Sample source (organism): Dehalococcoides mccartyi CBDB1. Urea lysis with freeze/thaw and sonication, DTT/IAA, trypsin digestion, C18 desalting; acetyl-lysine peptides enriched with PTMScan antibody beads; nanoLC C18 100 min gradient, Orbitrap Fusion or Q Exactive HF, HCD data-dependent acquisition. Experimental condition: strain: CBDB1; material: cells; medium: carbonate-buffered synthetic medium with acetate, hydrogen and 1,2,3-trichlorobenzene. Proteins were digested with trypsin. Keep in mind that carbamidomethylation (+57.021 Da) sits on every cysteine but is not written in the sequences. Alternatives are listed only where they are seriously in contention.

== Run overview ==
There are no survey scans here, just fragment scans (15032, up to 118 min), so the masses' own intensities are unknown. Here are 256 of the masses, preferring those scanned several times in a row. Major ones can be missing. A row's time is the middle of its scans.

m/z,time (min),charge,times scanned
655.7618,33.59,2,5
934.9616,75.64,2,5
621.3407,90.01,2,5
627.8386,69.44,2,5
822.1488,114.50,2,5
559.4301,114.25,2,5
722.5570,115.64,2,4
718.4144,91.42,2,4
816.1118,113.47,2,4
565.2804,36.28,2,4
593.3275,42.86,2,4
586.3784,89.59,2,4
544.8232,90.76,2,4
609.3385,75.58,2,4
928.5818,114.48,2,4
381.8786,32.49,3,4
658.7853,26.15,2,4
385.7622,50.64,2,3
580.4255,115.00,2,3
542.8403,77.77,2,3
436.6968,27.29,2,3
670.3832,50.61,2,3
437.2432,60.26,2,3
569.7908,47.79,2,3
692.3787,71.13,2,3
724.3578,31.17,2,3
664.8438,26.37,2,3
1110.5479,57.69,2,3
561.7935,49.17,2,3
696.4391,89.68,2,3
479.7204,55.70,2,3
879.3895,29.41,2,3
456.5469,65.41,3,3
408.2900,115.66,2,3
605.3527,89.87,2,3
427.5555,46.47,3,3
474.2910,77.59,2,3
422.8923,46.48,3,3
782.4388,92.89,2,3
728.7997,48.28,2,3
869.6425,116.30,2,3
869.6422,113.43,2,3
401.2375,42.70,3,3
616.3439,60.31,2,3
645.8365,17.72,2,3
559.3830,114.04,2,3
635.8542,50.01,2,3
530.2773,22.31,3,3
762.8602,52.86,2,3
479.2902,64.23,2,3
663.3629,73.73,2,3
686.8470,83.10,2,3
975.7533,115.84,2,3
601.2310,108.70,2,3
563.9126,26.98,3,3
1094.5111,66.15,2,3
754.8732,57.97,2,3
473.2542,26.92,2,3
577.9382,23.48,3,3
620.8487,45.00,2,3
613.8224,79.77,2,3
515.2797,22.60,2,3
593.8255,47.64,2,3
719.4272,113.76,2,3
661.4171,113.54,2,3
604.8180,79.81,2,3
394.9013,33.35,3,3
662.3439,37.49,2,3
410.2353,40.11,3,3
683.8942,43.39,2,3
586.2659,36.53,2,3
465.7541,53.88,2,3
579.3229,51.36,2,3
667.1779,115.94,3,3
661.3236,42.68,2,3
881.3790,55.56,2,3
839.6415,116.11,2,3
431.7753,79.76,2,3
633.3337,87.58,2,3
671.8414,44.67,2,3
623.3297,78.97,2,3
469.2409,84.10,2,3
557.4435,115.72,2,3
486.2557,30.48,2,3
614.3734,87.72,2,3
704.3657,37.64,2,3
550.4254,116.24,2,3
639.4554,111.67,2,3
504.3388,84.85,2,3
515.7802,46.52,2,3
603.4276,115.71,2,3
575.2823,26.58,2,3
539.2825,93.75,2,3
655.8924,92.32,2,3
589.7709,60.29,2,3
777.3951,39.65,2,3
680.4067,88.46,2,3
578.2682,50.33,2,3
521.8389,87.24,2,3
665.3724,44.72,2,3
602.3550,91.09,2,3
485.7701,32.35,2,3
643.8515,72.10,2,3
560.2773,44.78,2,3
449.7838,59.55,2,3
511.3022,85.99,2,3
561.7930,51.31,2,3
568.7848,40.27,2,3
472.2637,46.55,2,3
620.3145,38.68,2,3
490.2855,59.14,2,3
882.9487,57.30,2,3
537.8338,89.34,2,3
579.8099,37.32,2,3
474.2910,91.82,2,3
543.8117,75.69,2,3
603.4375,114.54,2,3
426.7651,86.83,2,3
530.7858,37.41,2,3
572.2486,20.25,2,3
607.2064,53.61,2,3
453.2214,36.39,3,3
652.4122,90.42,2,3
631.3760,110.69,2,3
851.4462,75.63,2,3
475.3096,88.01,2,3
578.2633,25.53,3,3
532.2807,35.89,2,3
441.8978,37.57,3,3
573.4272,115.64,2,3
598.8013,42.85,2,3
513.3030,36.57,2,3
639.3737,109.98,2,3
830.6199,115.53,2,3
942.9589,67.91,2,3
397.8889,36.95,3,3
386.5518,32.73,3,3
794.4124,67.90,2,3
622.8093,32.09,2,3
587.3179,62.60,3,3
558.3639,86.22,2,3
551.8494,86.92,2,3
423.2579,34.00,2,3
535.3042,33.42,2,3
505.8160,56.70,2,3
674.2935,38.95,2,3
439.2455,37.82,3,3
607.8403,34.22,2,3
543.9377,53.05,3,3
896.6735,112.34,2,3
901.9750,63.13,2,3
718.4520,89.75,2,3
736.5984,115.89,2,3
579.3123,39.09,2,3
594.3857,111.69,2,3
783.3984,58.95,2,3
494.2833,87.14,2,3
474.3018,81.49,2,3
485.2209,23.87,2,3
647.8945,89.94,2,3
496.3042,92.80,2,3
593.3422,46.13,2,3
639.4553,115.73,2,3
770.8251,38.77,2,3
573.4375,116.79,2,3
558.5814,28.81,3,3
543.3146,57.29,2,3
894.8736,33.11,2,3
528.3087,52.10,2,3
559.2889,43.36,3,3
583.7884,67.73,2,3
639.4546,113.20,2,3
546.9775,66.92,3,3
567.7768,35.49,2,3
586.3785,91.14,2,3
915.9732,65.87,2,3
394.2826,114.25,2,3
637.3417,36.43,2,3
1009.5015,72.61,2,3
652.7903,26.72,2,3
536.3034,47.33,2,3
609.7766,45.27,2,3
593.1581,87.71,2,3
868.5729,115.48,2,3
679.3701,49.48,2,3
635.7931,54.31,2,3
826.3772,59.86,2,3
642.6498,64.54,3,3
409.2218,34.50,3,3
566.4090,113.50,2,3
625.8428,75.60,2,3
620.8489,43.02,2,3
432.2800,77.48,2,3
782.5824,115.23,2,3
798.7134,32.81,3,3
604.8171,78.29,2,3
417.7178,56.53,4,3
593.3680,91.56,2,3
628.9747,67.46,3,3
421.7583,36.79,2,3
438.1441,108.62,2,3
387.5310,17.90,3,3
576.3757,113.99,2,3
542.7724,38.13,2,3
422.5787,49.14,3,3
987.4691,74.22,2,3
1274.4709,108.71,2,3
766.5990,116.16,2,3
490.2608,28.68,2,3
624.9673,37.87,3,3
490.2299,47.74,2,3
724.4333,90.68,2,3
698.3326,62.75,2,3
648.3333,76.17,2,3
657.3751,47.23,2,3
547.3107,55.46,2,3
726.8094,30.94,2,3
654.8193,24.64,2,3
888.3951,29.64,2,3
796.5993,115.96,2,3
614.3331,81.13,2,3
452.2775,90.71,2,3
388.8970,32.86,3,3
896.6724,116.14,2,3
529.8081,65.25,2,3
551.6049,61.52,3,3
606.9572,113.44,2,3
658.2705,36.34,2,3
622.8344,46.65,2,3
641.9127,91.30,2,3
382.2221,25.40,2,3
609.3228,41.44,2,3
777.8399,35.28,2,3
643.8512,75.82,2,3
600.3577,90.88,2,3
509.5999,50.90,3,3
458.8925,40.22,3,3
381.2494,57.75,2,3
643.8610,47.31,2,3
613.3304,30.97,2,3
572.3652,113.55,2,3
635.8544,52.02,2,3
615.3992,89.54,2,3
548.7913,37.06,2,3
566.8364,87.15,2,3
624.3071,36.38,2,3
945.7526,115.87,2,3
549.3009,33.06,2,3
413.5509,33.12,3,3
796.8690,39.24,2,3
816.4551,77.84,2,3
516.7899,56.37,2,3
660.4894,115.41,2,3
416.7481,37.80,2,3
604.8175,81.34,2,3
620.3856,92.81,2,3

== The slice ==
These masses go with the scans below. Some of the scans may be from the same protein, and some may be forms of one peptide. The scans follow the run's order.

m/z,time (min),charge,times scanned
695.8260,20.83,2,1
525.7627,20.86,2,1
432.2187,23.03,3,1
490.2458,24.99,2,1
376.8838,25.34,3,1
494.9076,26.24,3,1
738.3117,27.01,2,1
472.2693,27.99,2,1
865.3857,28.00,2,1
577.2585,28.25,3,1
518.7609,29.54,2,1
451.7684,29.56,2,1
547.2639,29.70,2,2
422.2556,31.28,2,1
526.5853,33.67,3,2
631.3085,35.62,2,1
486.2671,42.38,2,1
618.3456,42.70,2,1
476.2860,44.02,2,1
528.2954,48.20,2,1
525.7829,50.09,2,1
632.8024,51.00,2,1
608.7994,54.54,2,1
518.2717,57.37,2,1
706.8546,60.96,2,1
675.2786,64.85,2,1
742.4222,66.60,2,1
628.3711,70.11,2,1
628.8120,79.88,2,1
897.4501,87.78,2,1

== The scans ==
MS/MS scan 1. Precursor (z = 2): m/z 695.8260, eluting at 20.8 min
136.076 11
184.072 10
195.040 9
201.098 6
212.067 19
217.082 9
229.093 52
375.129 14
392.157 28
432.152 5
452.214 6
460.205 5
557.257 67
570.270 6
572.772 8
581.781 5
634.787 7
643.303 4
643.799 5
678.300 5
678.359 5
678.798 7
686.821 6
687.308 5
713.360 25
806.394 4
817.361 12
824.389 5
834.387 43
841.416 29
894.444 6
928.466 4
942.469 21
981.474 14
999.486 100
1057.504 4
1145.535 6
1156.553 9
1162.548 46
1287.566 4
Peak annotations: y4 = 460.205; y5 +P = 557.257; y6 +R = 713.360; y7 +Q = 841.416; y8 +T = 942.469; y9 +G = 999.486; y10 +Y = 1162.548; y10²⁺ = 581.781; b2 +NN = 229.093; b3 +Y = 392.157; b7 = 834.387; b10 +PPQ = 1156.553; b11²⁺ +E = 643.303; y2-H2O = 217.082; y7-NH3 = 824.389; y9-H2O = 981.474; y10-NH3 = 1145.535; y10-H2O²⁺ = 572.772; b2-NH3 = 212.067; b3-NH3 = 375.129; b4-NH3 = 432.152; b7-NH3 = 817.361; b10-NH3²⁺ = 570.270; b11-NH3²⁺ = 634.787; a2 = 201.098; a7 = 806.394; parent-H2O²⁺ = 686.821; parent-NH3²⁺ = 687.308; int PPQE = 452.214; immonium Y = 136.076; b11²⁺ M+1 = 643.799
First choice: NNYGTQRPPQES
Est. probability: 90%
Next best: none close
Protein: NYN domain-containing protein (cbdbA289, A0A916KLS8)

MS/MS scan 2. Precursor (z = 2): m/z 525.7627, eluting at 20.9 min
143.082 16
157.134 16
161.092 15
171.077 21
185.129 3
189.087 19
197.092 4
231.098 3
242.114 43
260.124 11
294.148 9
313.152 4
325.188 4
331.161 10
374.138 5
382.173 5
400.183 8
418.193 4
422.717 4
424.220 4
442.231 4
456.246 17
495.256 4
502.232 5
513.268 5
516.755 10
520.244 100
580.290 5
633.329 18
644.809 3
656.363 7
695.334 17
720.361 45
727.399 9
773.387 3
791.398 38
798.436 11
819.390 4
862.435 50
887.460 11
Peak annotations: y2 +M[Oxidation]K = 294.148; y4 +PE = 520.244; y5 +I = 633.329; y6 +S = 720.361; y7 +A = 791.398; y8 +A = 862.435; b2 +ST = 189.087; b3 +A = 260.124; b4 +A = 331.161; b5 +S = 418.193; y4-CH4SO = 456.246; y4-H2O = 502.232; y6-CH4SO = 656.363; y7-CH4SO = 727.399; y7-H2O = 773.387; y8-CH4SO = 798.436; y8-H2O²⁺ = 422.717; b2-H2O = 171.077; b3-H2O = 242.114; b4-H2O = 313.152; b5-H2O = 400.183; b6-H2O = 513.268; a2 = 161.092; parent-H2O²⁺ = 516.755; int AA = 143.082; int PEM[Oxidation] = 374.138
First choice: STAASIPEM[Oxidation]K
Est. probability: 99%
Next best: none close
Protein: Anthranilate synthase component 1 (trpE, A0A916KNB0)

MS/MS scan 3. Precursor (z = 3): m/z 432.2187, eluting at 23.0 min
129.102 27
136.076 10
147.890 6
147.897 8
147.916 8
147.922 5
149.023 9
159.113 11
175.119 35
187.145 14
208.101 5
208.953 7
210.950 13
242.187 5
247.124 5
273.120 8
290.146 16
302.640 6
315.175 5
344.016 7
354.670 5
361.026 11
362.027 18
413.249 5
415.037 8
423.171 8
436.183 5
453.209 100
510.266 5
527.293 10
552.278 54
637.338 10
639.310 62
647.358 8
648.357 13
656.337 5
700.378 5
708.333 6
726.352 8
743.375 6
Peak annotations: y1 +R = 175.119; y2 +D = 290.146; y3 +Y = 453.209; y4 +V = 552.278; y5 +S = 639.310; b2 +LK = 242.187; b4 +GN = 413.249; b5 +N = 527.293; b6 +E = 656.337; b7 +S = 743.375; y2-NH3 = 273.120; y3-NH3 = 436.183; b5-NH3 = 510.266; immonium Y = 136.076
First choice: LKGNNESVYDR
Est. probability: 98%
Next best: none close
Protein: NAD kinase (nadK, Q3ZZJ0)

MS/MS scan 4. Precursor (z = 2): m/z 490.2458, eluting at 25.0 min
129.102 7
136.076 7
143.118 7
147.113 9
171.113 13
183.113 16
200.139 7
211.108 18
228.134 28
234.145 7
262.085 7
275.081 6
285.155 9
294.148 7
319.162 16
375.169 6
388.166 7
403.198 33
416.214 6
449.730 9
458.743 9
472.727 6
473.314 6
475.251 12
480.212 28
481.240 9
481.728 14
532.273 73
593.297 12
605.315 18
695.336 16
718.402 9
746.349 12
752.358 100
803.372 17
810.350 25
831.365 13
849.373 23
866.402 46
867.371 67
Peak annotations: y1 +K = 147.113; y3 +GD = 319.162; y5 +GV = 475.251; y6 +G = 532.273; y7 +Y = 695.336; y8 +G = 752.358; y9 +N = 866.402; b2 +LN = 228.134; b3 +G = 285.155; y1-H2O = 129.102; y9-NH3 = 849.373; b2-NH3 = 211.108; a2 = 200.139; parent-H2O²⁺ = 481.240; parent-NH3²⁺ = 481.728; immonium Y = 136.076
First choice: LNGYGGVGDK
Est. probability: 99%
Next best: none close
Protein: Chaperone protein DnaJ (dnaJ, A0A916KN21)
Apparently also in the isolation window: LGGCIGEM[Oxidation]K (2+, m/z 490.73): b2 = 171.113; y2 = 294.148; b4 = 388.166; y4 = 480.212; y5 = 593.297; y7 = 810.350; y8 = 867.371

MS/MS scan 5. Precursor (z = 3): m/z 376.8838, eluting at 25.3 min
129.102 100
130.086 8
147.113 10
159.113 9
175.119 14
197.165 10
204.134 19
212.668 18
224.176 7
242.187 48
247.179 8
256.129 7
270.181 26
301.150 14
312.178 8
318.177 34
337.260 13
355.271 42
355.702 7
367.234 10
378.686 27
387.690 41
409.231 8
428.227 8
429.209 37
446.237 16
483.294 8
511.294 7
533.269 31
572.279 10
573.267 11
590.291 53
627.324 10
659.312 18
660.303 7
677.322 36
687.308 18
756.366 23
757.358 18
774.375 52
Peak annotations: y1 +K = 147.113; y2 +G = 204.134; y3 +N = 318.177; y4 +Q = 446.237; y5 +S = 533.269; y6 +G = 590.291; y7 +S = 677.322; y8 +P = 774.375; y8²⁺ = 387.690; b2 +LK = 242.187; b3 +I = 355.271; b5²⁺ +PS = 270.181; y1-H2O = 129.102; y1-NH3 = 130.086; y3-NH3 = 301.150; y4-H2O = 428.227; y4-NH3 = 429.209; y6-H2O = 572.279; y6-NH3 = 573.267; y7-H2O = 659.312; y8-H2O = 756.366; y8-H2O²⁺ = 378.686; b2-H2O = 224.176; b3-H2O = 337.260
First choice: LKIPSGSQNGK
Est. probability: 99%
Next best: none close
Protein: Chaperone protein DnaJ (dnaJ, A0A916KN21)

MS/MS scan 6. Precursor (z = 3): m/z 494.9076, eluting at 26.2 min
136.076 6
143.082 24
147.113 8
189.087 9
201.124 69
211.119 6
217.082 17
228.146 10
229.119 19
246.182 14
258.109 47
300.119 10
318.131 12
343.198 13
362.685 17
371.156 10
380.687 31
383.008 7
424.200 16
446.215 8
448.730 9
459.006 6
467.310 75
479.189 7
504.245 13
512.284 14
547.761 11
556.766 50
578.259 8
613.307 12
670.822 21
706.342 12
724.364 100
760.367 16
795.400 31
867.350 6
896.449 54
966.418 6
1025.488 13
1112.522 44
Peak annotations: y1 +K = 147.113; y2 +V = 246.182; y4 +HE = 512.284; y6 +PD = 724.364; y6²⁺ = 362.685; y7 +A = 795.400; y8 +T = 896.449; y8²⁺ = 448.730; y9 +E = 1025.488; y10 +S = 1112.522; y10²⁺ = 556.766; y11²⁺ +I = 613.307; y12²⁺ +D = 670.822; y13²⁺ +A = 706.342; b2 +AA = 143.082; b3 +D = 258.109; y9-H2O²⁺ = 504.245; y10-H2O²⁺ = 547.761; int SE-CO = 189.087; int IS = 201.124; int SE = 217.082; int DI = 229.119; int SET-H2O = 300.119; int SET = 318.131; int PDHE = 479.189; int PDHEV = 578.259
First choice: AADISETAPDHEVK
Est. probability: 99%
Next best: none close
Protein: GTPase Obg (obg, Q3ZW89)

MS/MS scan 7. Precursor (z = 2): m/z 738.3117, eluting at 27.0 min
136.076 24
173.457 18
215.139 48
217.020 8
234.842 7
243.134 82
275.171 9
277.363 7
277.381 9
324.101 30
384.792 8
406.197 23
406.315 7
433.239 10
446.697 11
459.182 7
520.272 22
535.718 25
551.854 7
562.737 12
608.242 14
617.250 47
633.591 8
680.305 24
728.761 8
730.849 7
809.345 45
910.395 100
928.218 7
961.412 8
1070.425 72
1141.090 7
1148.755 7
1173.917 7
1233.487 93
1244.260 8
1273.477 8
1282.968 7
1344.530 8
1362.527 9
Peak annotations: y3 +GAK = 275.171; y5 +GT = 433.239; y6 +S = 520.272; y7 +C = 680.305; y8 +E = 809.345; y9 +T = 910.395; y10 +C = 1070.425; y10²⁺ = 535.718; y11 +Y = 1233.487; y11²⁺ = 617.250; y12 +E = 1362.527; b2 +LE = 243.134; b3 +Y = 406.197; y9-H2O²⁺ = 446.697; y11-H2O²⁺ = 608.242; y12-H2O = 1344.530; a2 = 215.139; int YC = 324.101; immonium Y = 136.076
First choice: LEYCTECSGTGAK
Est. probability: 99%
Next best: none close
Protein: Chaperone protein DnaJ (dnaJ, A0A916KN21)

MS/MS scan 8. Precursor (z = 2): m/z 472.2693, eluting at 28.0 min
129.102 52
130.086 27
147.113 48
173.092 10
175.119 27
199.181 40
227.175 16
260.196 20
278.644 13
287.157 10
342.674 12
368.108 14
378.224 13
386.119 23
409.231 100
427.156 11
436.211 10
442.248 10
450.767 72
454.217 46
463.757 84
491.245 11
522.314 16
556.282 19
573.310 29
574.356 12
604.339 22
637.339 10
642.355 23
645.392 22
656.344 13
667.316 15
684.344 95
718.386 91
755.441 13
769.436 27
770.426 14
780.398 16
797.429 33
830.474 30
Peak annotations: y1 +K = 147.113; y2 +L = 260.196; b3 +[Carbamyl]-IRE = 442.248; b4 +N = 556.282; b4²⁺ = 278.644; b5 +Q = 684.344; b5²⁺ = 342.674; b6 +L = 797.429; y1-NH3 = 130.086; y6-H2O = 769.436; y6-NH3 = 770.426; b5-NH3 = 667.316; b6-NH3 = 780.398; a1 = 129.102; a5 = 656.344; parent-NH3²⁺ = 463.757
First choice: [Carbamyl]-IRENQLK
Est. probability: 85%
Next best: none close
Protein: Protein-export membrane protein SecF (secF, A0A916KLR0)

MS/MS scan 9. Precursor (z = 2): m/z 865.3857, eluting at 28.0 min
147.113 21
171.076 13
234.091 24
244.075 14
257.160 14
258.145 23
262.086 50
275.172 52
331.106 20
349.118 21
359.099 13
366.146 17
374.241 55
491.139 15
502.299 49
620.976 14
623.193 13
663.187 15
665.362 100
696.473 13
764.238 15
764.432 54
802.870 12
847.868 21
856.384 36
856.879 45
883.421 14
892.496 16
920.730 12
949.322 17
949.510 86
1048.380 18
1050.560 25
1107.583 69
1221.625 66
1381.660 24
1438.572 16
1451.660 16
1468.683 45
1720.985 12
Peak annotations: y1 +K = 147.113; y2 +Q = 275.172; y3 +V = 374.241; y4 +Q = 502.299; y5 +Y = 665.362; y6 +V = 764.432; y7 +Q = 892.496; y8 +G = 949.510; y9 +T = 1050.560; y10 +G = 1107.583; y11 +N = 1221.625; y12 +C = 1381.660; y13 +S = 1468.683; b2 +CT = 262.086; b3 +S = 349.118; b5 +CN = 623.193; y2-H2O = 257.160; y2-NH3 = 258.145; y13-NH3 = 1451.660; b2-H2O = 244.075; b3-H2O = 331.106; b4-H2O = 491.139; b6-NH3 = 663.187; b7-NH3 = 764.238; b9-NH3 = 949.322; b10-NH3 = 1048.380; b13-NH3 = 1438.572; a2 = 234.091; parent-H2O²⁺ = 856.384; parent-NH3²⁺ = 856.879
First choice: CTSCNGTGQVYQVQK
Est. probability: 99%
Next best: none close
Protein: Chaperone protein DnaJ (dnaJ, A0A916KN21)

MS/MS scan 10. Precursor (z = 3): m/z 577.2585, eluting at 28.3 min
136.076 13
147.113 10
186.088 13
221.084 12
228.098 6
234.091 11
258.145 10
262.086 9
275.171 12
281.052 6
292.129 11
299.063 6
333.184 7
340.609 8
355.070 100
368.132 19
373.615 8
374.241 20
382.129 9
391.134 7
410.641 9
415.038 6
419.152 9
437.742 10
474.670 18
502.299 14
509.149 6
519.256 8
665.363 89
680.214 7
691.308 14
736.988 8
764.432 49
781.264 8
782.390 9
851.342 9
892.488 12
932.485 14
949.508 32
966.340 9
The same neutral mass as scan 9, at another charge and at about the same time. Recurring here: that scan's y1, y2, y3, y4, y5, y6, y7 and y8.
Peak annotations: y1 +K = 147.113; y2 +Q = 275.171; y3 +V = 374.241; y4 +Q = 502.299; y5 +Y = 665.363; y5²⁺ = 333.184; y6 +V = 764.432; y7 +Q = 892.488; y8 +G = 949.508; b2 +CT = 262.086; b4 +SC = 509.149; b6 +NG = 680.214; b7 +T = 781.264; b9 +GQ = 966.340; y2-NH3 = 258.145; y8-NH3 = 932.485; a2 = 234.091; int GQ = 186.088; int YQ = 292.129; int QVYQ = 519.256; immonium Y = 136.076
First choice: CTSCNGTGQVYQVQK
Est. probability: 99%
Next best: none close
Protein: Chaperone protein DnaJ (dnaJ, A0A916KN21)

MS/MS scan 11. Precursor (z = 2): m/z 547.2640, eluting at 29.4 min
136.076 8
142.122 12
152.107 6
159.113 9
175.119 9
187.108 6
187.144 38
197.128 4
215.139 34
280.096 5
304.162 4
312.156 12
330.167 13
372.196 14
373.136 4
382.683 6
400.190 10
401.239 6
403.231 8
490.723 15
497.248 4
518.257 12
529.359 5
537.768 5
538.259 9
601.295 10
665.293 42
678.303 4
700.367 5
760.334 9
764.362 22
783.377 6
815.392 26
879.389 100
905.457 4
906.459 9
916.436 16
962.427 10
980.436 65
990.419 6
Peak annotations: y1 +R = 175.119; y2 +E = 304.162; y3 +V = 403.231; y4 +D = 518.257; y5 +M[Oxidation] = 665.293; y6 +V = 764.362; y6²⁺ = 382.683; y7 +D = 879.389; y8 +T = 980.436; y8²⁺ = 490.723; b2 +IT = 215.139; b3 +D = 330.167; y5-CH4SO = 601.295; y6-CH4SO = 700.367; y7-CH4SO = 815.392; y8-CH4SO = 916.436; y8-H2O = 962.427; b2-H2O = 197.128; b3-H2O = 312.156; a2 = 187.144; parent-H2O²⁺ = 538.259
First choice: ITDVM[Oxidation]DVER
Est. probability: 99%
Next best: none close
Protein: Anthranilate synthase component 1 (trpE, A0A916KNB0)

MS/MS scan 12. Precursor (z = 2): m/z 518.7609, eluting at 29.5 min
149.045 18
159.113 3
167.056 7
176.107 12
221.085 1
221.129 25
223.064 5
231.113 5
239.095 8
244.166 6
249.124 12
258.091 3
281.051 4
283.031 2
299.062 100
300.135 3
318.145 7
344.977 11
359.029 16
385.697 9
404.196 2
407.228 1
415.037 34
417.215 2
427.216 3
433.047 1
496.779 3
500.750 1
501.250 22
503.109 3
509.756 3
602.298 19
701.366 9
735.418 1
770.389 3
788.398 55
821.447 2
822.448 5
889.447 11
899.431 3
Peak annotations: y2 +PK = 244.166; y3 +C = 404.196; y4 +P = 501.250; y5 +T = 602.298; y6 +V = 701.366; y7 +S = 788.398; y8 +T = 889.447; b2 +FT = 249.124; y7-H2O = 770.389; y7-H2O²⁺ = 385.697; b2-H2O = 231.113; b3-H2O = 318.145; b4-H2O = 417.215; a2 = 221.129; parent-H2O²⁺ = 509.756; int PC = 258.091
First choice: FTSVTPCPK
Est. probability: 99%
Next best: none close
Protein: Chaperone protein DnaJ (dnaJ, A0A916KN21)

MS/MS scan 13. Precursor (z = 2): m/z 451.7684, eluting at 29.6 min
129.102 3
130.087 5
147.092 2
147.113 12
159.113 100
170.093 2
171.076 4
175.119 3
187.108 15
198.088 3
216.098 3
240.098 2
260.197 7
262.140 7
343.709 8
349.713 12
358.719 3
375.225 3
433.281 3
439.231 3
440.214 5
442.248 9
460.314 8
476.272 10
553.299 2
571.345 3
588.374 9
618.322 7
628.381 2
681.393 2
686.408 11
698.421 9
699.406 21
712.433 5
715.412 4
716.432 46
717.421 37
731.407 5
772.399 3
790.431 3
Peak annotations: y1 +K = 147.113; y2 +I = 260.197; y4 +SL = 460.314; y5 +Q = 588.374; y6 +Q = 716.432; y6²⁺ = 358.719; b2 +SV = 187.108; y1-H2O = 129.102; y1-NH3 = 130.087; y5-NH3 = 571.345; y6-H2O = 698.421; y6-NH3 = 699.406; y6-H2O²⁺ = 349.713; a2 = 159.113; int QS-H2O = 198.088; int QS = 216.098
First choice: SVQQSLIK
Est. probability: 99%
Next best: none close
Protein: GTPase Obg (obg, Q3ZW89)

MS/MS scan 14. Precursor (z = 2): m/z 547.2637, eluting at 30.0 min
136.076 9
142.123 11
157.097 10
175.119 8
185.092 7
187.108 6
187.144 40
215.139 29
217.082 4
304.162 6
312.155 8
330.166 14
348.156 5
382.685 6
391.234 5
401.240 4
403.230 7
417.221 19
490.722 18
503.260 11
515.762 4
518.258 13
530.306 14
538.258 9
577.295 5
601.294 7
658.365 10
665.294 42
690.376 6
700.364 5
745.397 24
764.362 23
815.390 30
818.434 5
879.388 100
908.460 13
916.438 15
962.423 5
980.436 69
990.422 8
Same precursor as scan 11. Recurring here: that scan's y3, y4, y5, y6, y6²⁺, y7, y8 and y8²⁺.
Peak annotations: y1 +R = 175.119; y2 +E = 304.162; y3 +V = 403.230; y4 +D = 518.258; y5 +M[Oxidation] = 665.294; y6 +V = 764.362; y6²⁺ = 382.685; y7 +D = 879.388; y8 +T = 980.436; y8²⁺ = 490.722; b2 +IT = 215.139; b3 +D = 330.166; y5-CH4SO = 601.294; y6-CH4SO = 700.364; y7-CH4SO = 815.390; y8-CH4SO = 916.438; y8-H2O = 962.423; b3-H2O = 312.155; a2 = 187.144; parent-H2O²⁺ = 538.258; int TD = 217.082
First choice: ITDVM[Oxidation]DVER
Est. probability: 99%
Next best: none close
Protein: Anthranilate synthase component 1 (trpE, A0A916KNB0)
Apparently also in the isolation window: SPYSQIGANR (2+, m/z 546.78): b2 = 185.092; b3 = 348.156; y4 = 417.221; y5 = 530.306; y6 = 658.365; y7 = 745.397; y8 = 908.460

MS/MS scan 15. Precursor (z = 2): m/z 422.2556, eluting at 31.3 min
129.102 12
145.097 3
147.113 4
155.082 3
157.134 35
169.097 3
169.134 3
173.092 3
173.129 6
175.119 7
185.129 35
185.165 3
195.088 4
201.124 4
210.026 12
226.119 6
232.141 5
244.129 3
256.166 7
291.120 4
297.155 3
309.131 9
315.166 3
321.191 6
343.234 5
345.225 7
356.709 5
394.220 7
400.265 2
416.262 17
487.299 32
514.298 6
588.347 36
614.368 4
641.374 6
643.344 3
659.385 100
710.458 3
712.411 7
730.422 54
Peak annotations: y1 +R = 175.119; y2 +G = 232.141; y3 +L = 345.225; y4 +A = 416.262; y5 +A = 487.299; y6 +T = 588.347; y7 +A = 659.385; y8 +A = 730.422; b2 +IA = 185.129; b3 +A = 256.166; y7-H2O = 641.374; y7-H2O²⁺ = 321.191; y8-H2O = 712.411; y8-H2O²⁺ = 356.709; a2 = 157.134; int AT-CO = 145.097; int AT-H2O = 155.082; int AT = 173.092; int AAT-H2O = 226.119; int AAT = 244.129; int AATA = 315.166
First choice: IAATAALGR
Est. probability: 99%
Next best: none close
Protein: PBS lyase HEAT-like repeat domain protein (cbdbA492, A0A916KLZ0)

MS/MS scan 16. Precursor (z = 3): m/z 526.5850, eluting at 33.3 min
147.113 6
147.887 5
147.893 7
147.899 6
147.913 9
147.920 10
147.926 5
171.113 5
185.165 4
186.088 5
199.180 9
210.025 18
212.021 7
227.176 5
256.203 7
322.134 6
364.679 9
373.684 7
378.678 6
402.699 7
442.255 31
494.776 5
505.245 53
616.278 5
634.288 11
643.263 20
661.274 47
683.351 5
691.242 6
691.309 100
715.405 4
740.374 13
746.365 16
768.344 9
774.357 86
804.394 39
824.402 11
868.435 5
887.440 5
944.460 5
Peak annotations: y1 +K = 147.113; y4 +PCT = 505.245; y5 +E = 634.288; y6 +G = 691.309; y7 +I = 804.394; y7²⁺ = 402.699; b6 = 661.274; b7 +I = 774.357; b8 +I = 887.440; b9 +G = 944.460; y5-H2O = 616.278; b6-H2O = 643.263; b6-H2O²⁺ = 322.134; b7-H2O²⁺ = 378.678; a7 = 746.365; int IG = 171.113; int II-CO = 199.180; int II = 227.176
First choice: CRGEGTIIGEPCTK
Est. probability: 90%
Next best: none close
Protein: Chaperone protein DnaJ (dnaJ, A0A916KN21)

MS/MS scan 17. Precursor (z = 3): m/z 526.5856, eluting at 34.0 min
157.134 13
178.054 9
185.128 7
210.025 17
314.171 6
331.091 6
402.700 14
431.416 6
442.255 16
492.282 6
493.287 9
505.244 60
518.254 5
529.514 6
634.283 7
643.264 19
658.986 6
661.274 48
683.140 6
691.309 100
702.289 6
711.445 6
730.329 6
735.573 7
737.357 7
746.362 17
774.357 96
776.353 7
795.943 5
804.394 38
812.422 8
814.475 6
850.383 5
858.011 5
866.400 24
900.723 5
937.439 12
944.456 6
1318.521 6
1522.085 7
Same precursor as scan 16. Recurring here: that scan's b6, b7, b9, y4, y5, y6, y7 and y7²⁺.
Peak annotations: y4 = 505.244; y5 +E = 634.283; y6 +G = 691.309; y7 +I = 804.394; y7²⁺ = 402.700; b6 = 661.274; b7 +I = 774.357; b9 +IG = 944.456; b6-H2O = 643.264; a7 = 746.362
First choice: CRGEGTIIGEPCTK
Est. probability: 90%
Next best: none close
Protein: Chaperone protein DnaJ (dnaJ, A0A916KN21)

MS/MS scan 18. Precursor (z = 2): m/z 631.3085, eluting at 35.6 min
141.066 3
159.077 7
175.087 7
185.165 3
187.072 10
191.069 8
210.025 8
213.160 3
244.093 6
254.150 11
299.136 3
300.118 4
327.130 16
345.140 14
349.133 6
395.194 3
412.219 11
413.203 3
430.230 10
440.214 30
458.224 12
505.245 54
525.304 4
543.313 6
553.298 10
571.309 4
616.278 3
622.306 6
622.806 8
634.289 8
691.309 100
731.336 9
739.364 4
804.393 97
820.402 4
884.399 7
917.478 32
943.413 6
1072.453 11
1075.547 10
Against scan 16, this peptide measures about 316.13 Da lighter. Shared peaks include that scan's y4, y5, y6 and y7. Shifted by that mass: scan 16's b6 to 345.140 (b4 here), b7 to 458.224 (b5 here), b8 to 571.309 (b6 here).
Peak annotations: y4 = 505.245; y5 +E = 634.289; y6 +G = 691.309; y7 +I = 804.393; y8 +I = 917.478; y10 +GT = 1075.547; b2 +GE = 187.072; b3 +G = 244.093; b4 +T = 345.140; b5 +I = 458.224; b6 +I = 571.309; y5-H2O = 616.278; b4-H2O = 327.130; b5-H2O = 440.214; b6-H2O = 553.298; b8-H2O = 739.364; a2 = 159.077; a5 = 430.230; a6 = 543.313; parent-H2O²⁺ = 622.306; parent-H2O²⁺ M+1 = 622.806
First choice: GEGTIIGEPCTK
Est. probability: 99%
Next best: none close
Protein: Chaperone protein DnaJ (dnaJ, A0A916KN21)

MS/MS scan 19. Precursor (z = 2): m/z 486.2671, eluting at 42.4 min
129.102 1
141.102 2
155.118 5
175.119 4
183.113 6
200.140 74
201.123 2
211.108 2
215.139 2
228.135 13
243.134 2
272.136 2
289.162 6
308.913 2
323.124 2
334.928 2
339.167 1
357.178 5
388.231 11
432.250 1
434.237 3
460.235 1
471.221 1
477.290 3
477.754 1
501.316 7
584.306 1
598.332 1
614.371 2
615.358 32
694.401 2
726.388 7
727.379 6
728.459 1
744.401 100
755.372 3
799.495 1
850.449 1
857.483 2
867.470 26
Peak annotations: y1 +R = 175.119; y2 +N = 289.162; y3 +V = 388.231; y4 +L = 501.316; y5 +N = 615.358; y6 +E = 744.401; y7 +I = 857.483; b2 +NI = 228.135; b3 +E = 357.178; b4 +N = 471.221; b5 +L = 584.306; y2-NH3 = 272.136; y5-NH3 = 598.332; y6-H2O = 726.388; y6-NH3 = 727.379; b2-NH3 = 211.108; b3-H2O = 339.167; a2 = 200.140; parent-NH3²⁺ = 477.754; int IE-CO = 215.139; int IE = 243.134
First choice: NIENLVNR
Est. probability: 99%
Next best: none close
Protein: Anthranilate synthase component 1 (trpE, A0A916KNB0)

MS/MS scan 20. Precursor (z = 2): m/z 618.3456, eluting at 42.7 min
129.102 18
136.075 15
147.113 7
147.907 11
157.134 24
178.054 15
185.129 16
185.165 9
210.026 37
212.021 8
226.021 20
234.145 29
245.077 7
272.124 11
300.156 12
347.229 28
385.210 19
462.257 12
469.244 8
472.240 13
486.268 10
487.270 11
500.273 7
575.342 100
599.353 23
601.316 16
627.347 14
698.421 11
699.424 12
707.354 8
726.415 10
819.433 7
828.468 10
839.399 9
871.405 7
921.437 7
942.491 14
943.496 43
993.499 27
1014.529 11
Peak annotations: none made
First choice: none found

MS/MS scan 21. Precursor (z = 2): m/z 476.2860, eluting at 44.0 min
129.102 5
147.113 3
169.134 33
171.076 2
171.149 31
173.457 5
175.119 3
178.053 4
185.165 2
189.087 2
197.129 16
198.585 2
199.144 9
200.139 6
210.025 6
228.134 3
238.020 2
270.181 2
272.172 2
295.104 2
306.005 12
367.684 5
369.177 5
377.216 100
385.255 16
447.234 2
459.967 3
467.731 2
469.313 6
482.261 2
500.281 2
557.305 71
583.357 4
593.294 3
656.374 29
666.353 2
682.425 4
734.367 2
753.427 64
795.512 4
Peak annotations: y1 +R = 175.119; y2 +P = 272.172; y3 +L = 385.255; y4 +D = 500.281; y5 +G = 557.305; y6 +V = 656.374; y7 +P = 753.427; y7²⁺ = 377.216; b2 +VV = 199.144; a2 = 171.149; int VP-CO = 169.134; int VP = 197.129; int PVGD = 369.177; int PVGDL = 482.261
First choice: VVPVGDLPR
Est. probability: 99%
Next best: none close
Protein: Anthranilate synthase component 1 (trpE, A0A916KNB0)

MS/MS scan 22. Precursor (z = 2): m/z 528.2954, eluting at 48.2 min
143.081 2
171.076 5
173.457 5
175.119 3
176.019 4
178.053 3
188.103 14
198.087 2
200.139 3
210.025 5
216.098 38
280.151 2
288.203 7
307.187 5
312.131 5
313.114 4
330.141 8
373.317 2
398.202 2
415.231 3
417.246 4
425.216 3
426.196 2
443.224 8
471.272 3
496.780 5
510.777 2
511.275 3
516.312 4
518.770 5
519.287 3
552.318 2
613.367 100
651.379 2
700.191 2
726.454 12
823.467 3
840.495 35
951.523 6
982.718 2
Peak annotations: y1 +R = 175.119; y2 +L = 288.203; y3 +E = 417.246; y4 +V = 516.312; y5 +P = 613.367; y5²⁺ = 307.187; y6 +L = 726.454; y7 +N = 840.495; y8²⁺ +T = 471.272; b2 +NT = 216.098; b3 +N = 330.141; b4 +L = 443.224; y7-NH3 = 823.467; b2-H2O = 198.087; b3-H2O = 312.131; b3-NH3 = 313.114; b4-H2O = 425.216; b4-NH3 = 426.196; a2 = 188.103; a4 = 415.231; parent-H2O²⁺ = 519.287
First choice: NTNLPVELR
Est. probability: 99%
Next best: none close
Protein: PBS lyase HEAT-like repeat domain protein (cbdbA492, A0A916KLZ0)

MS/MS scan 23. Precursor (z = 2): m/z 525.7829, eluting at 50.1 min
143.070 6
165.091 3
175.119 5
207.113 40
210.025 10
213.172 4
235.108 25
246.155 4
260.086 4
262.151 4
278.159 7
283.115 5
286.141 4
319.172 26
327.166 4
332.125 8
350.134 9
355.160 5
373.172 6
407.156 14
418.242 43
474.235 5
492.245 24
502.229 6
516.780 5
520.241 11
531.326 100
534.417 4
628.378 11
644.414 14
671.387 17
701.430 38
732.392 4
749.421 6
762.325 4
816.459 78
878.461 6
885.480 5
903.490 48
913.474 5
Peak annotations: y1 +R = 175.119; y2 +S = 262.151; y3 +G = 319.172; y4 +V = 418.242; y5 +I = 531.326; y6 +I = 644.414; y7 +G = 701.430; y8 +D = 816.459; y9 +S = 903.490; b2 +FS = 235.108; b3 +D = 350.134; b4 +G = 407.156; b5 +I = 520.241; b7 +IV = 732.392; y9-H2O = 885.480; b3-H2O = 332.125; b5-H2O = 502.229; a2 = 207.113; a5 = 492.245; parent-H2O²⁺ = 516.780; int SDG = 260.086; int DGI = 286.141; int SDGI = 373.172
First choice: FSDGIIVGSR
Est. probability: 99%
Next best: none close
Protein: Tryptophan synthase alpha chain (trpA, Q3ZZ10)

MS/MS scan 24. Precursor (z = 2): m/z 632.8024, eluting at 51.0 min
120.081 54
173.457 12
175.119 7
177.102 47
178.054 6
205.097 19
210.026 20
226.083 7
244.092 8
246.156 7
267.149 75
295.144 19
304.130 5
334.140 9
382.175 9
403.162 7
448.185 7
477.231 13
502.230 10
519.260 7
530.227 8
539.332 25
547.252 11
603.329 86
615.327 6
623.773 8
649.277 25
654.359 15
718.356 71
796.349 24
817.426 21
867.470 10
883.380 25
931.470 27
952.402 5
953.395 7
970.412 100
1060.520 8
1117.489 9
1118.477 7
Peak annotations: y1 +R = 175.119; y2 +A = 246.156; y5 +PM[Oxidation]I = 603.329; y6 +D = 718.356; y7 +V = 817.426; y8 +N = 931.470; y9 +E = 1060.520; b2 +GF = 205.097; b3 +E = 334.140; b4 +N = 448.185; b5 +V = 547.252; y5-CH4SO = 539.332; y6-CH4SO = 654.359; y8-CH4SO = 867.470; b5-NH3 = 530.227; a2 = 177.102; a5 = 519.260; int EN-H2O = 226.083; int EN = 244.092; immonium F = 120.081
First choice: GFENVDPM[Oxidation]IAR
Est. probability: 99%
Next best: none close
Protein: Protein-export membrane protein SecF (secF, A0A916KLR0)
Apparently also in the isolation window: FFSSFGDSNEK (2+, m/z 632.78): b2 = 295.144; b3 = 382.175; y4 = 477.231; y6 = 649.277; y7 = 796.349; y8 = 883.380; y9 = 970.412; y10 = 1117.489

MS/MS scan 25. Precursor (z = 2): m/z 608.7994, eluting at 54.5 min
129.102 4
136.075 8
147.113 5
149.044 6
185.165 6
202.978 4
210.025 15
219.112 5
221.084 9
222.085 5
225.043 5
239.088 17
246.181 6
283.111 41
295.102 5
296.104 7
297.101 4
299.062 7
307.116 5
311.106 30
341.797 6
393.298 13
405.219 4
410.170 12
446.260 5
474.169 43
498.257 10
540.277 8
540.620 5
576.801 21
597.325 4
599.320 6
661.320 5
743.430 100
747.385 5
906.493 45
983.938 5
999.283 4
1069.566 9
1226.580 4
Peak annotations: y1 +K = 147.113; y2 +V = 246.181; y4 +AE = 446.260; y7 +PSL = 743.430; y8 +Y = 906.493; y9 +Y = 1069.566; b2 +M[Oxidation]Y = 311.106; b3 +Y = 474.169; y1-H2O = 129.102; b3-CH4SO = 410.170; a2 = 283.111; parent-CH4SO²⁺ = 576.801; int PSLAE = 498.257; int PSLAEV = 597.325; immonium Y = 136.075
First choice: M[Oxidation]YYPSLAEVK
Est. probability: 99%
Next best: none close
Protein: Anthranilate synthase component 1 (trpE, A0A916KNB0)

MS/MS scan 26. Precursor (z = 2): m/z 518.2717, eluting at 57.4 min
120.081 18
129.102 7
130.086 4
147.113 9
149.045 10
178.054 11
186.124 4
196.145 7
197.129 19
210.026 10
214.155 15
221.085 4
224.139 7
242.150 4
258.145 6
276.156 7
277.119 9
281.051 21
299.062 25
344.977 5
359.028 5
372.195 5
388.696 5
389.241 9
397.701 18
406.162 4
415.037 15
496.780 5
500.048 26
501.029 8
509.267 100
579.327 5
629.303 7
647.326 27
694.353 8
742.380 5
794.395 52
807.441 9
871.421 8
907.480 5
Peak annotations: y1 +K = 147.113; y2 +E = 276.156; y3 +L = 389.241; y5 +EE = 647.326; y6 +F = 794.395; y6²⁺ = 397.701; y7 +L = 907.480; b2 +QL = 242.150; y1-H2O = 129.102; y1-NH3 = 130.086; y2-H2O = 258.145; y6-H2O²⁺ = 388.696; b2-H2O = 224.139; b3-NH3 = 372.195; b6-H2O = 742.380; b7-H2O = 871.421; a2 = 214.155; parent-H2O²⁺ = 509.267; int FE = 277.119; int FEE = 406.162; immonium F = 120.081
First choice: QLFEELEK
Est. probability: 99%
Next best: none close
Protein: Chaperone protein DnaJ (dnaJ, A0A916KN21)

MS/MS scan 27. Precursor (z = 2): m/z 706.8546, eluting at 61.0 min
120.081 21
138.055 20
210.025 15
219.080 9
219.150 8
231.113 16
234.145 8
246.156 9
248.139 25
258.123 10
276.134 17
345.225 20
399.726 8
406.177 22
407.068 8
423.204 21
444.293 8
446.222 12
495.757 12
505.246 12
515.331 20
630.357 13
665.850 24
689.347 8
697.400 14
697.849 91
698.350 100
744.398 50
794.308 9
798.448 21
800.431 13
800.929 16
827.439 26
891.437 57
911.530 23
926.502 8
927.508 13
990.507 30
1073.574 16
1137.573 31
Peak annotations: y2 +AR = 246.156; y3 +V = 345.225; y4 +V = 444.293; y5 +A = 515.331; y6 +D = 630.357; y7 +N = 744.398; y8 +M[Oxidation] = 891.437; y8²⁺ = 446.222; y9 +V = 990.507; y9²⁺ = 495.757; y10 +F = 1137.573; b2 +QF = 276.134; b3 +F = 423.204; y8-CH4SO = 827.439; y9-CH4SO = 926.502; y10-CH4SO = 1073.574; b2-H2O = 258.123; b3-NH3 = 406.177; b4-NH3 = 505.246; a2 = 248.139; parent-H2O²⁺ = 697.849; immonium F = 120.081; parent-H2O²⁺ M+1 = 698.350
First choice: QFFVM[Oxidation]NDAVVAR
Est. probability: 99%
Next best: none close
Protein: NAD kinase (nadK, Q3ZZJ0)

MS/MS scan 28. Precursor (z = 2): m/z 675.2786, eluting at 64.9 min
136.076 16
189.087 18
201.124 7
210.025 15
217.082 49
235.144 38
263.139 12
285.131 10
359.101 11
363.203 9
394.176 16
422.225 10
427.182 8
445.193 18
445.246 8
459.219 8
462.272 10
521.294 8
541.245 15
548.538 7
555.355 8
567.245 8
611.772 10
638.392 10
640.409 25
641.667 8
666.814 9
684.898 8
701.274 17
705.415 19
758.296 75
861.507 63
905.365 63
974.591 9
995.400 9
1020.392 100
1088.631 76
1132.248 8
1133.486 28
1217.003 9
Peak annotations: y3 +CSK = 394.176; y4 +F = 541.245; y5 +C = 701.274; y6 +G = 758.296; y7 +F = 905.365; y8 +D = 1020.392; y9 +I = 1133.486; y9²⁺ = 567.245; b2 +TD = 217.082; b4 +ID = 445.193; b4-H2O = 427.182; a2 = 189.087
First choice: TDIDFGCFCSK
Est. probability: 99%
Next best: none close
Protein: NYN domain-containing protein (cbdbA289, A0A916KLS8)

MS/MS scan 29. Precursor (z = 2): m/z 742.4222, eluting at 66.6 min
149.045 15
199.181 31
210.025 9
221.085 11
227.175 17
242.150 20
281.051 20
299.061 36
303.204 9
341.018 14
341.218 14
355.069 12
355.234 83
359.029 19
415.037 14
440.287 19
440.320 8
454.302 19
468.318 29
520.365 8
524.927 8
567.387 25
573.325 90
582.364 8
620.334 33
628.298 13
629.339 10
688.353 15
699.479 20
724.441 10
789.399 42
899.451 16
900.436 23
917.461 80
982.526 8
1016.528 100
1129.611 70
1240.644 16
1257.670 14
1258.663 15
Peak annotations: y5 = 573.325; y6 +D = 688.353; y7 +T = 789.399; y8 +Q = 917.461; y9 +V = 1016.528; y10 +L = 1129.611; y11 +Q = 1257.670; y11²⁺ = 629.339; b2 +IL = 227.175; b3 +Q = 355.234; b4 +L = 468.318; b5 +V = 567.387; y8-H2O = 899.451; y8-NH3 = 900.436; y11-NH3 = 1240.644; y11-H2O²⁺ = 620.334; a2 = 199.181; int LQ = 242.150; int QLV = 341.218; int LQLV = 454.302; y11 M+1 = 1258.663
First choice: ILQLVQTDPSLEK
Est. probability: 99%
Next best: none close
Protein: Tryptophan synthase alpha chain (trpA, Q3ZZ10)

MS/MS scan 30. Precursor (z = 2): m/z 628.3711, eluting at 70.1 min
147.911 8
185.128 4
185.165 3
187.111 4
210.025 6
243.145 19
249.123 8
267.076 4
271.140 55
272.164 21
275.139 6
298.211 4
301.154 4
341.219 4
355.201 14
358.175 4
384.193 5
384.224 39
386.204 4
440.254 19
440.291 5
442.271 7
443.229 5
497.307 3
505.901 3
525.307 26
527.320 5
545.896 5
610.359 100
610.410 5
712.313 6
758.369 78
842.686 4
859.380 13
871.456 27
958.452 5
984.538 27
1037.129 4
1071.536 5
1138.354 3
Peak annotations: none made
First choice: no confident match

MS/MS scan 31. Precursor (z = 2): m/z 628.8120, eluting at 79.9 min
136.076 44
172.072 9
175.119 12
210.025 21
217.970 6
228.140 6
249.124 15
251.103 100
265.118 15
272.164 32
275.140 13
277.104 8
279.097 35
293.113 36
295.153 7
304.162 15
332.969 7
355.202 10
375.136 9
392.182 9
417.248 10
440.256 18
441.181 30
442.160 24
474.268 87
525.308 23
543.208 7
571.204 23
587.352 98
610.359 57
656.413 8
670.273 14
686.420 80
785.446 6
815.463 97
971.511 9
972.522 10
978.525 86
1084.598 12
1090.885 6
Peak annotations: y1 +R = 175.119; y2 +E = 304.162; y3 +L = 417.248; y4 +G = 474.268; y5 +L = 587.352; y6 +V = 686.420; y7 +E = 815.463; y8 +Y = 978.525; b2 +DY = 279.097; b3 +Y = 442.160; b4 +E = 571.204; b5 +V = 670.273; a2 = 251.103; a4 = 543.208; int YE-CO = 265.118; int YE = 293.113; int YEV = 392.182; immonium Y = 136.076
First choice: DYYEVLGLER
Est. probability: 65%
Next best: DYYEVLGIER - 35%
Protein: Chaperone protein DnaJ (dnaJ, A0A916KN21)

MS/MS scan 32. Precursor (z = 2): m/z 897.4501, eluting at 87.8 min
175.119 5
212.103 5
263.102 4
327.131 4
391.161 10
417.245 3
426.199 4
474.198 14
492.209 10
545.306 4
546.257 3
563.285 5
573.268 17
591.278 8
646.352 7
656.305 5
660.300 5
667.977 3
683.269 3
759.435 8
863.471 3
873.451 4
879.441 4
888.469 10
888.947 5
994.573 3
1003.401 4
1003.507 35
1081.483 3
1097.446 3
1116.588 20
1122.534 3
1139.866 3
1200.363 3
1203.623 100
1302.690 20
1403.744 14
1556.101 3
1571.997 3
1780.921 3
Peak annotations: y1 +R = 175.119; y3 +EL = 417.245; y4 +Q = 545.306; y5 +T = 646.352; y6 +L = 759.435; y8 +DE = 1003.507; y9 +I = 1116.588; y10 +S = 1203.623; y11 +V = 1302.690; y12 +T = 1403.744; b2 +FD = 263.102; b3 +Q = 391.161; b4 +T = 492.209; b5 +V = 591.278; b4-H2O = 474.198; b5-H2O = 573.268; b6-H2O = 660.300; a5 = 563.285
First choice: FDQTVSIDELTQELR
Est. probability: 99%
Next best: none close
Protein: Protein-export membrane protein SecF (secF, A0A916KLR0)

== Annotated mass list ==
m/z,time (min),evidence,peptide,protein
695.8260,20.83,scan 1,NNYGTQRPPQES,cbdbA289
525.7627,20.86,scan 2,STAASIPEM[Oxidation]K,trpE
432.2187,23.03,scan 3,LKGNNESVYDR,nadK
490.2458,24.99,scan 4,LNGYGGVGDK,dnaJ
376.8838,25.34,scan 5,LKIPSGSQNGK,dnaJ
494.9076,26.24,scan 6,AADISETAPDHEVK,obg
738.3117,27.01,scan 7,LEYCTECSGTGAK,dnaJ
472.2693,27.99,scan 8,[Carbamyl]-IRENQLK,secF
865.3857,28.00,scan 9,CTSCNGTGQVYQVQK,dnaJ
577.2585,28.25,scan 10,CTSCNGTGQVYQVQK,dnaJ
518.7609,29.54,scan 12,FTSVTPCPK,dnaJ
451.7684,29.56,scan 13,SVQQSLIK,obg
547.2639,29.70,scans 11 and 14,ITDVM[Oxidation]DVER,trpE
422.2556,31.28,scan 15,IAATAALGR,cbdbA492
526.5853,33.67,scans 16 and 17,CRGEGTIIGEPCTK,dnaJ
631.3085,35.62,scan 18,GEGTIIGEPCTK,dnaJ
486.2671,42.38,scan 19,NIENLVNR,trpE
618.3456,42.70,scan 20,unknown,-
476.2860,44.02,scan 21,VVPVGDLPR,trpE
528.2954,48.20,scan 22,NTNLPVELR,cbdbA492
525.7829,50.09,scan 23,FSDGIIVGSR,trpA
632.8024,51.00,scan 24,GFENVDPM[Oxidation]IAR,secF
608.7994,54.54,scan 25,M[Oxidation]YYPSLAEVK,trpE
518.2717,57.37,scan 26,QLFEELEK,dnaJ
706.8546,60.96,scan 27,QFFVM[Oxidation]NDAVVAR,nadK
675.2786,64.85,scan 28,TDIDFGCFCSK,cbdbA289
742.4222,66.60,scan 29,ILQLVQTDPSLEK,trpA
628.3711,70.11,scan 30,unknown,-
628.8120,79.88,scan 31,DYYEVLGLER (I or L uncertain),dnaJ
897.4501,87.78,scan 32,FDQTVSIDELTQELR,secF

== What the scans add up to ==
- Scans 1 and 28: 2 peptides of NYN domain-containing protein (cbdbA289, A0A916KLS8). These scans cover residues 28-38 and 183-194 of its 194 residues.
- Scans 2, 11, 14, 19, 21 and 25: 5 peptides of Anthranilate synthase component 1 (trpE, A0A916KNB0). These scans cover residues 1-10, 94-102, 175-182, 194-203 and 343-351 of its 485 residues.
- Scans 3 and 27: 2 peptides of NAD kinase (nadK, Q3ZZJ0). These scans cover residues 131-142 and 274-284 of its 284 residues.
- Scans 4, 5, 7, 9, 10, 12, 16, 17, 18, 26 and 31: 9 peptides of Chaperone protein DnaJ (dnaJ, A0A916KN21). These scans cover residues 6-15, 140-152, 160-174, 180-202, 231-240, 294-304 and 342-349 of its 359 residues.
- Scans 6 and 13: 2 peptides of GTPase Obg (obg, Q3ZW89). These scans cover residues 332-345 and 399-406 of its 424 residues.
- Scans 8, 24 and 32: 3 peptides of Protein-export membrane protein SecF (secF, A0A916KLR0). These scans cover residues 47-61, 108-118 and 208-214 of its 301 residues.
- Scans 15 and 22: 2 peptides of PBS lyase HEAT-like repeat domain protein (cbdbA492, A0A916KLZ0). These scans cover residues 121-129 and 157-165 of its 316 residues.
- Scans 23 and 29: 2 peptides of Tryptophan synthase alpha chain (trpA, Q3ZZ10). These scans cover residues 220-242 of its 255 residues.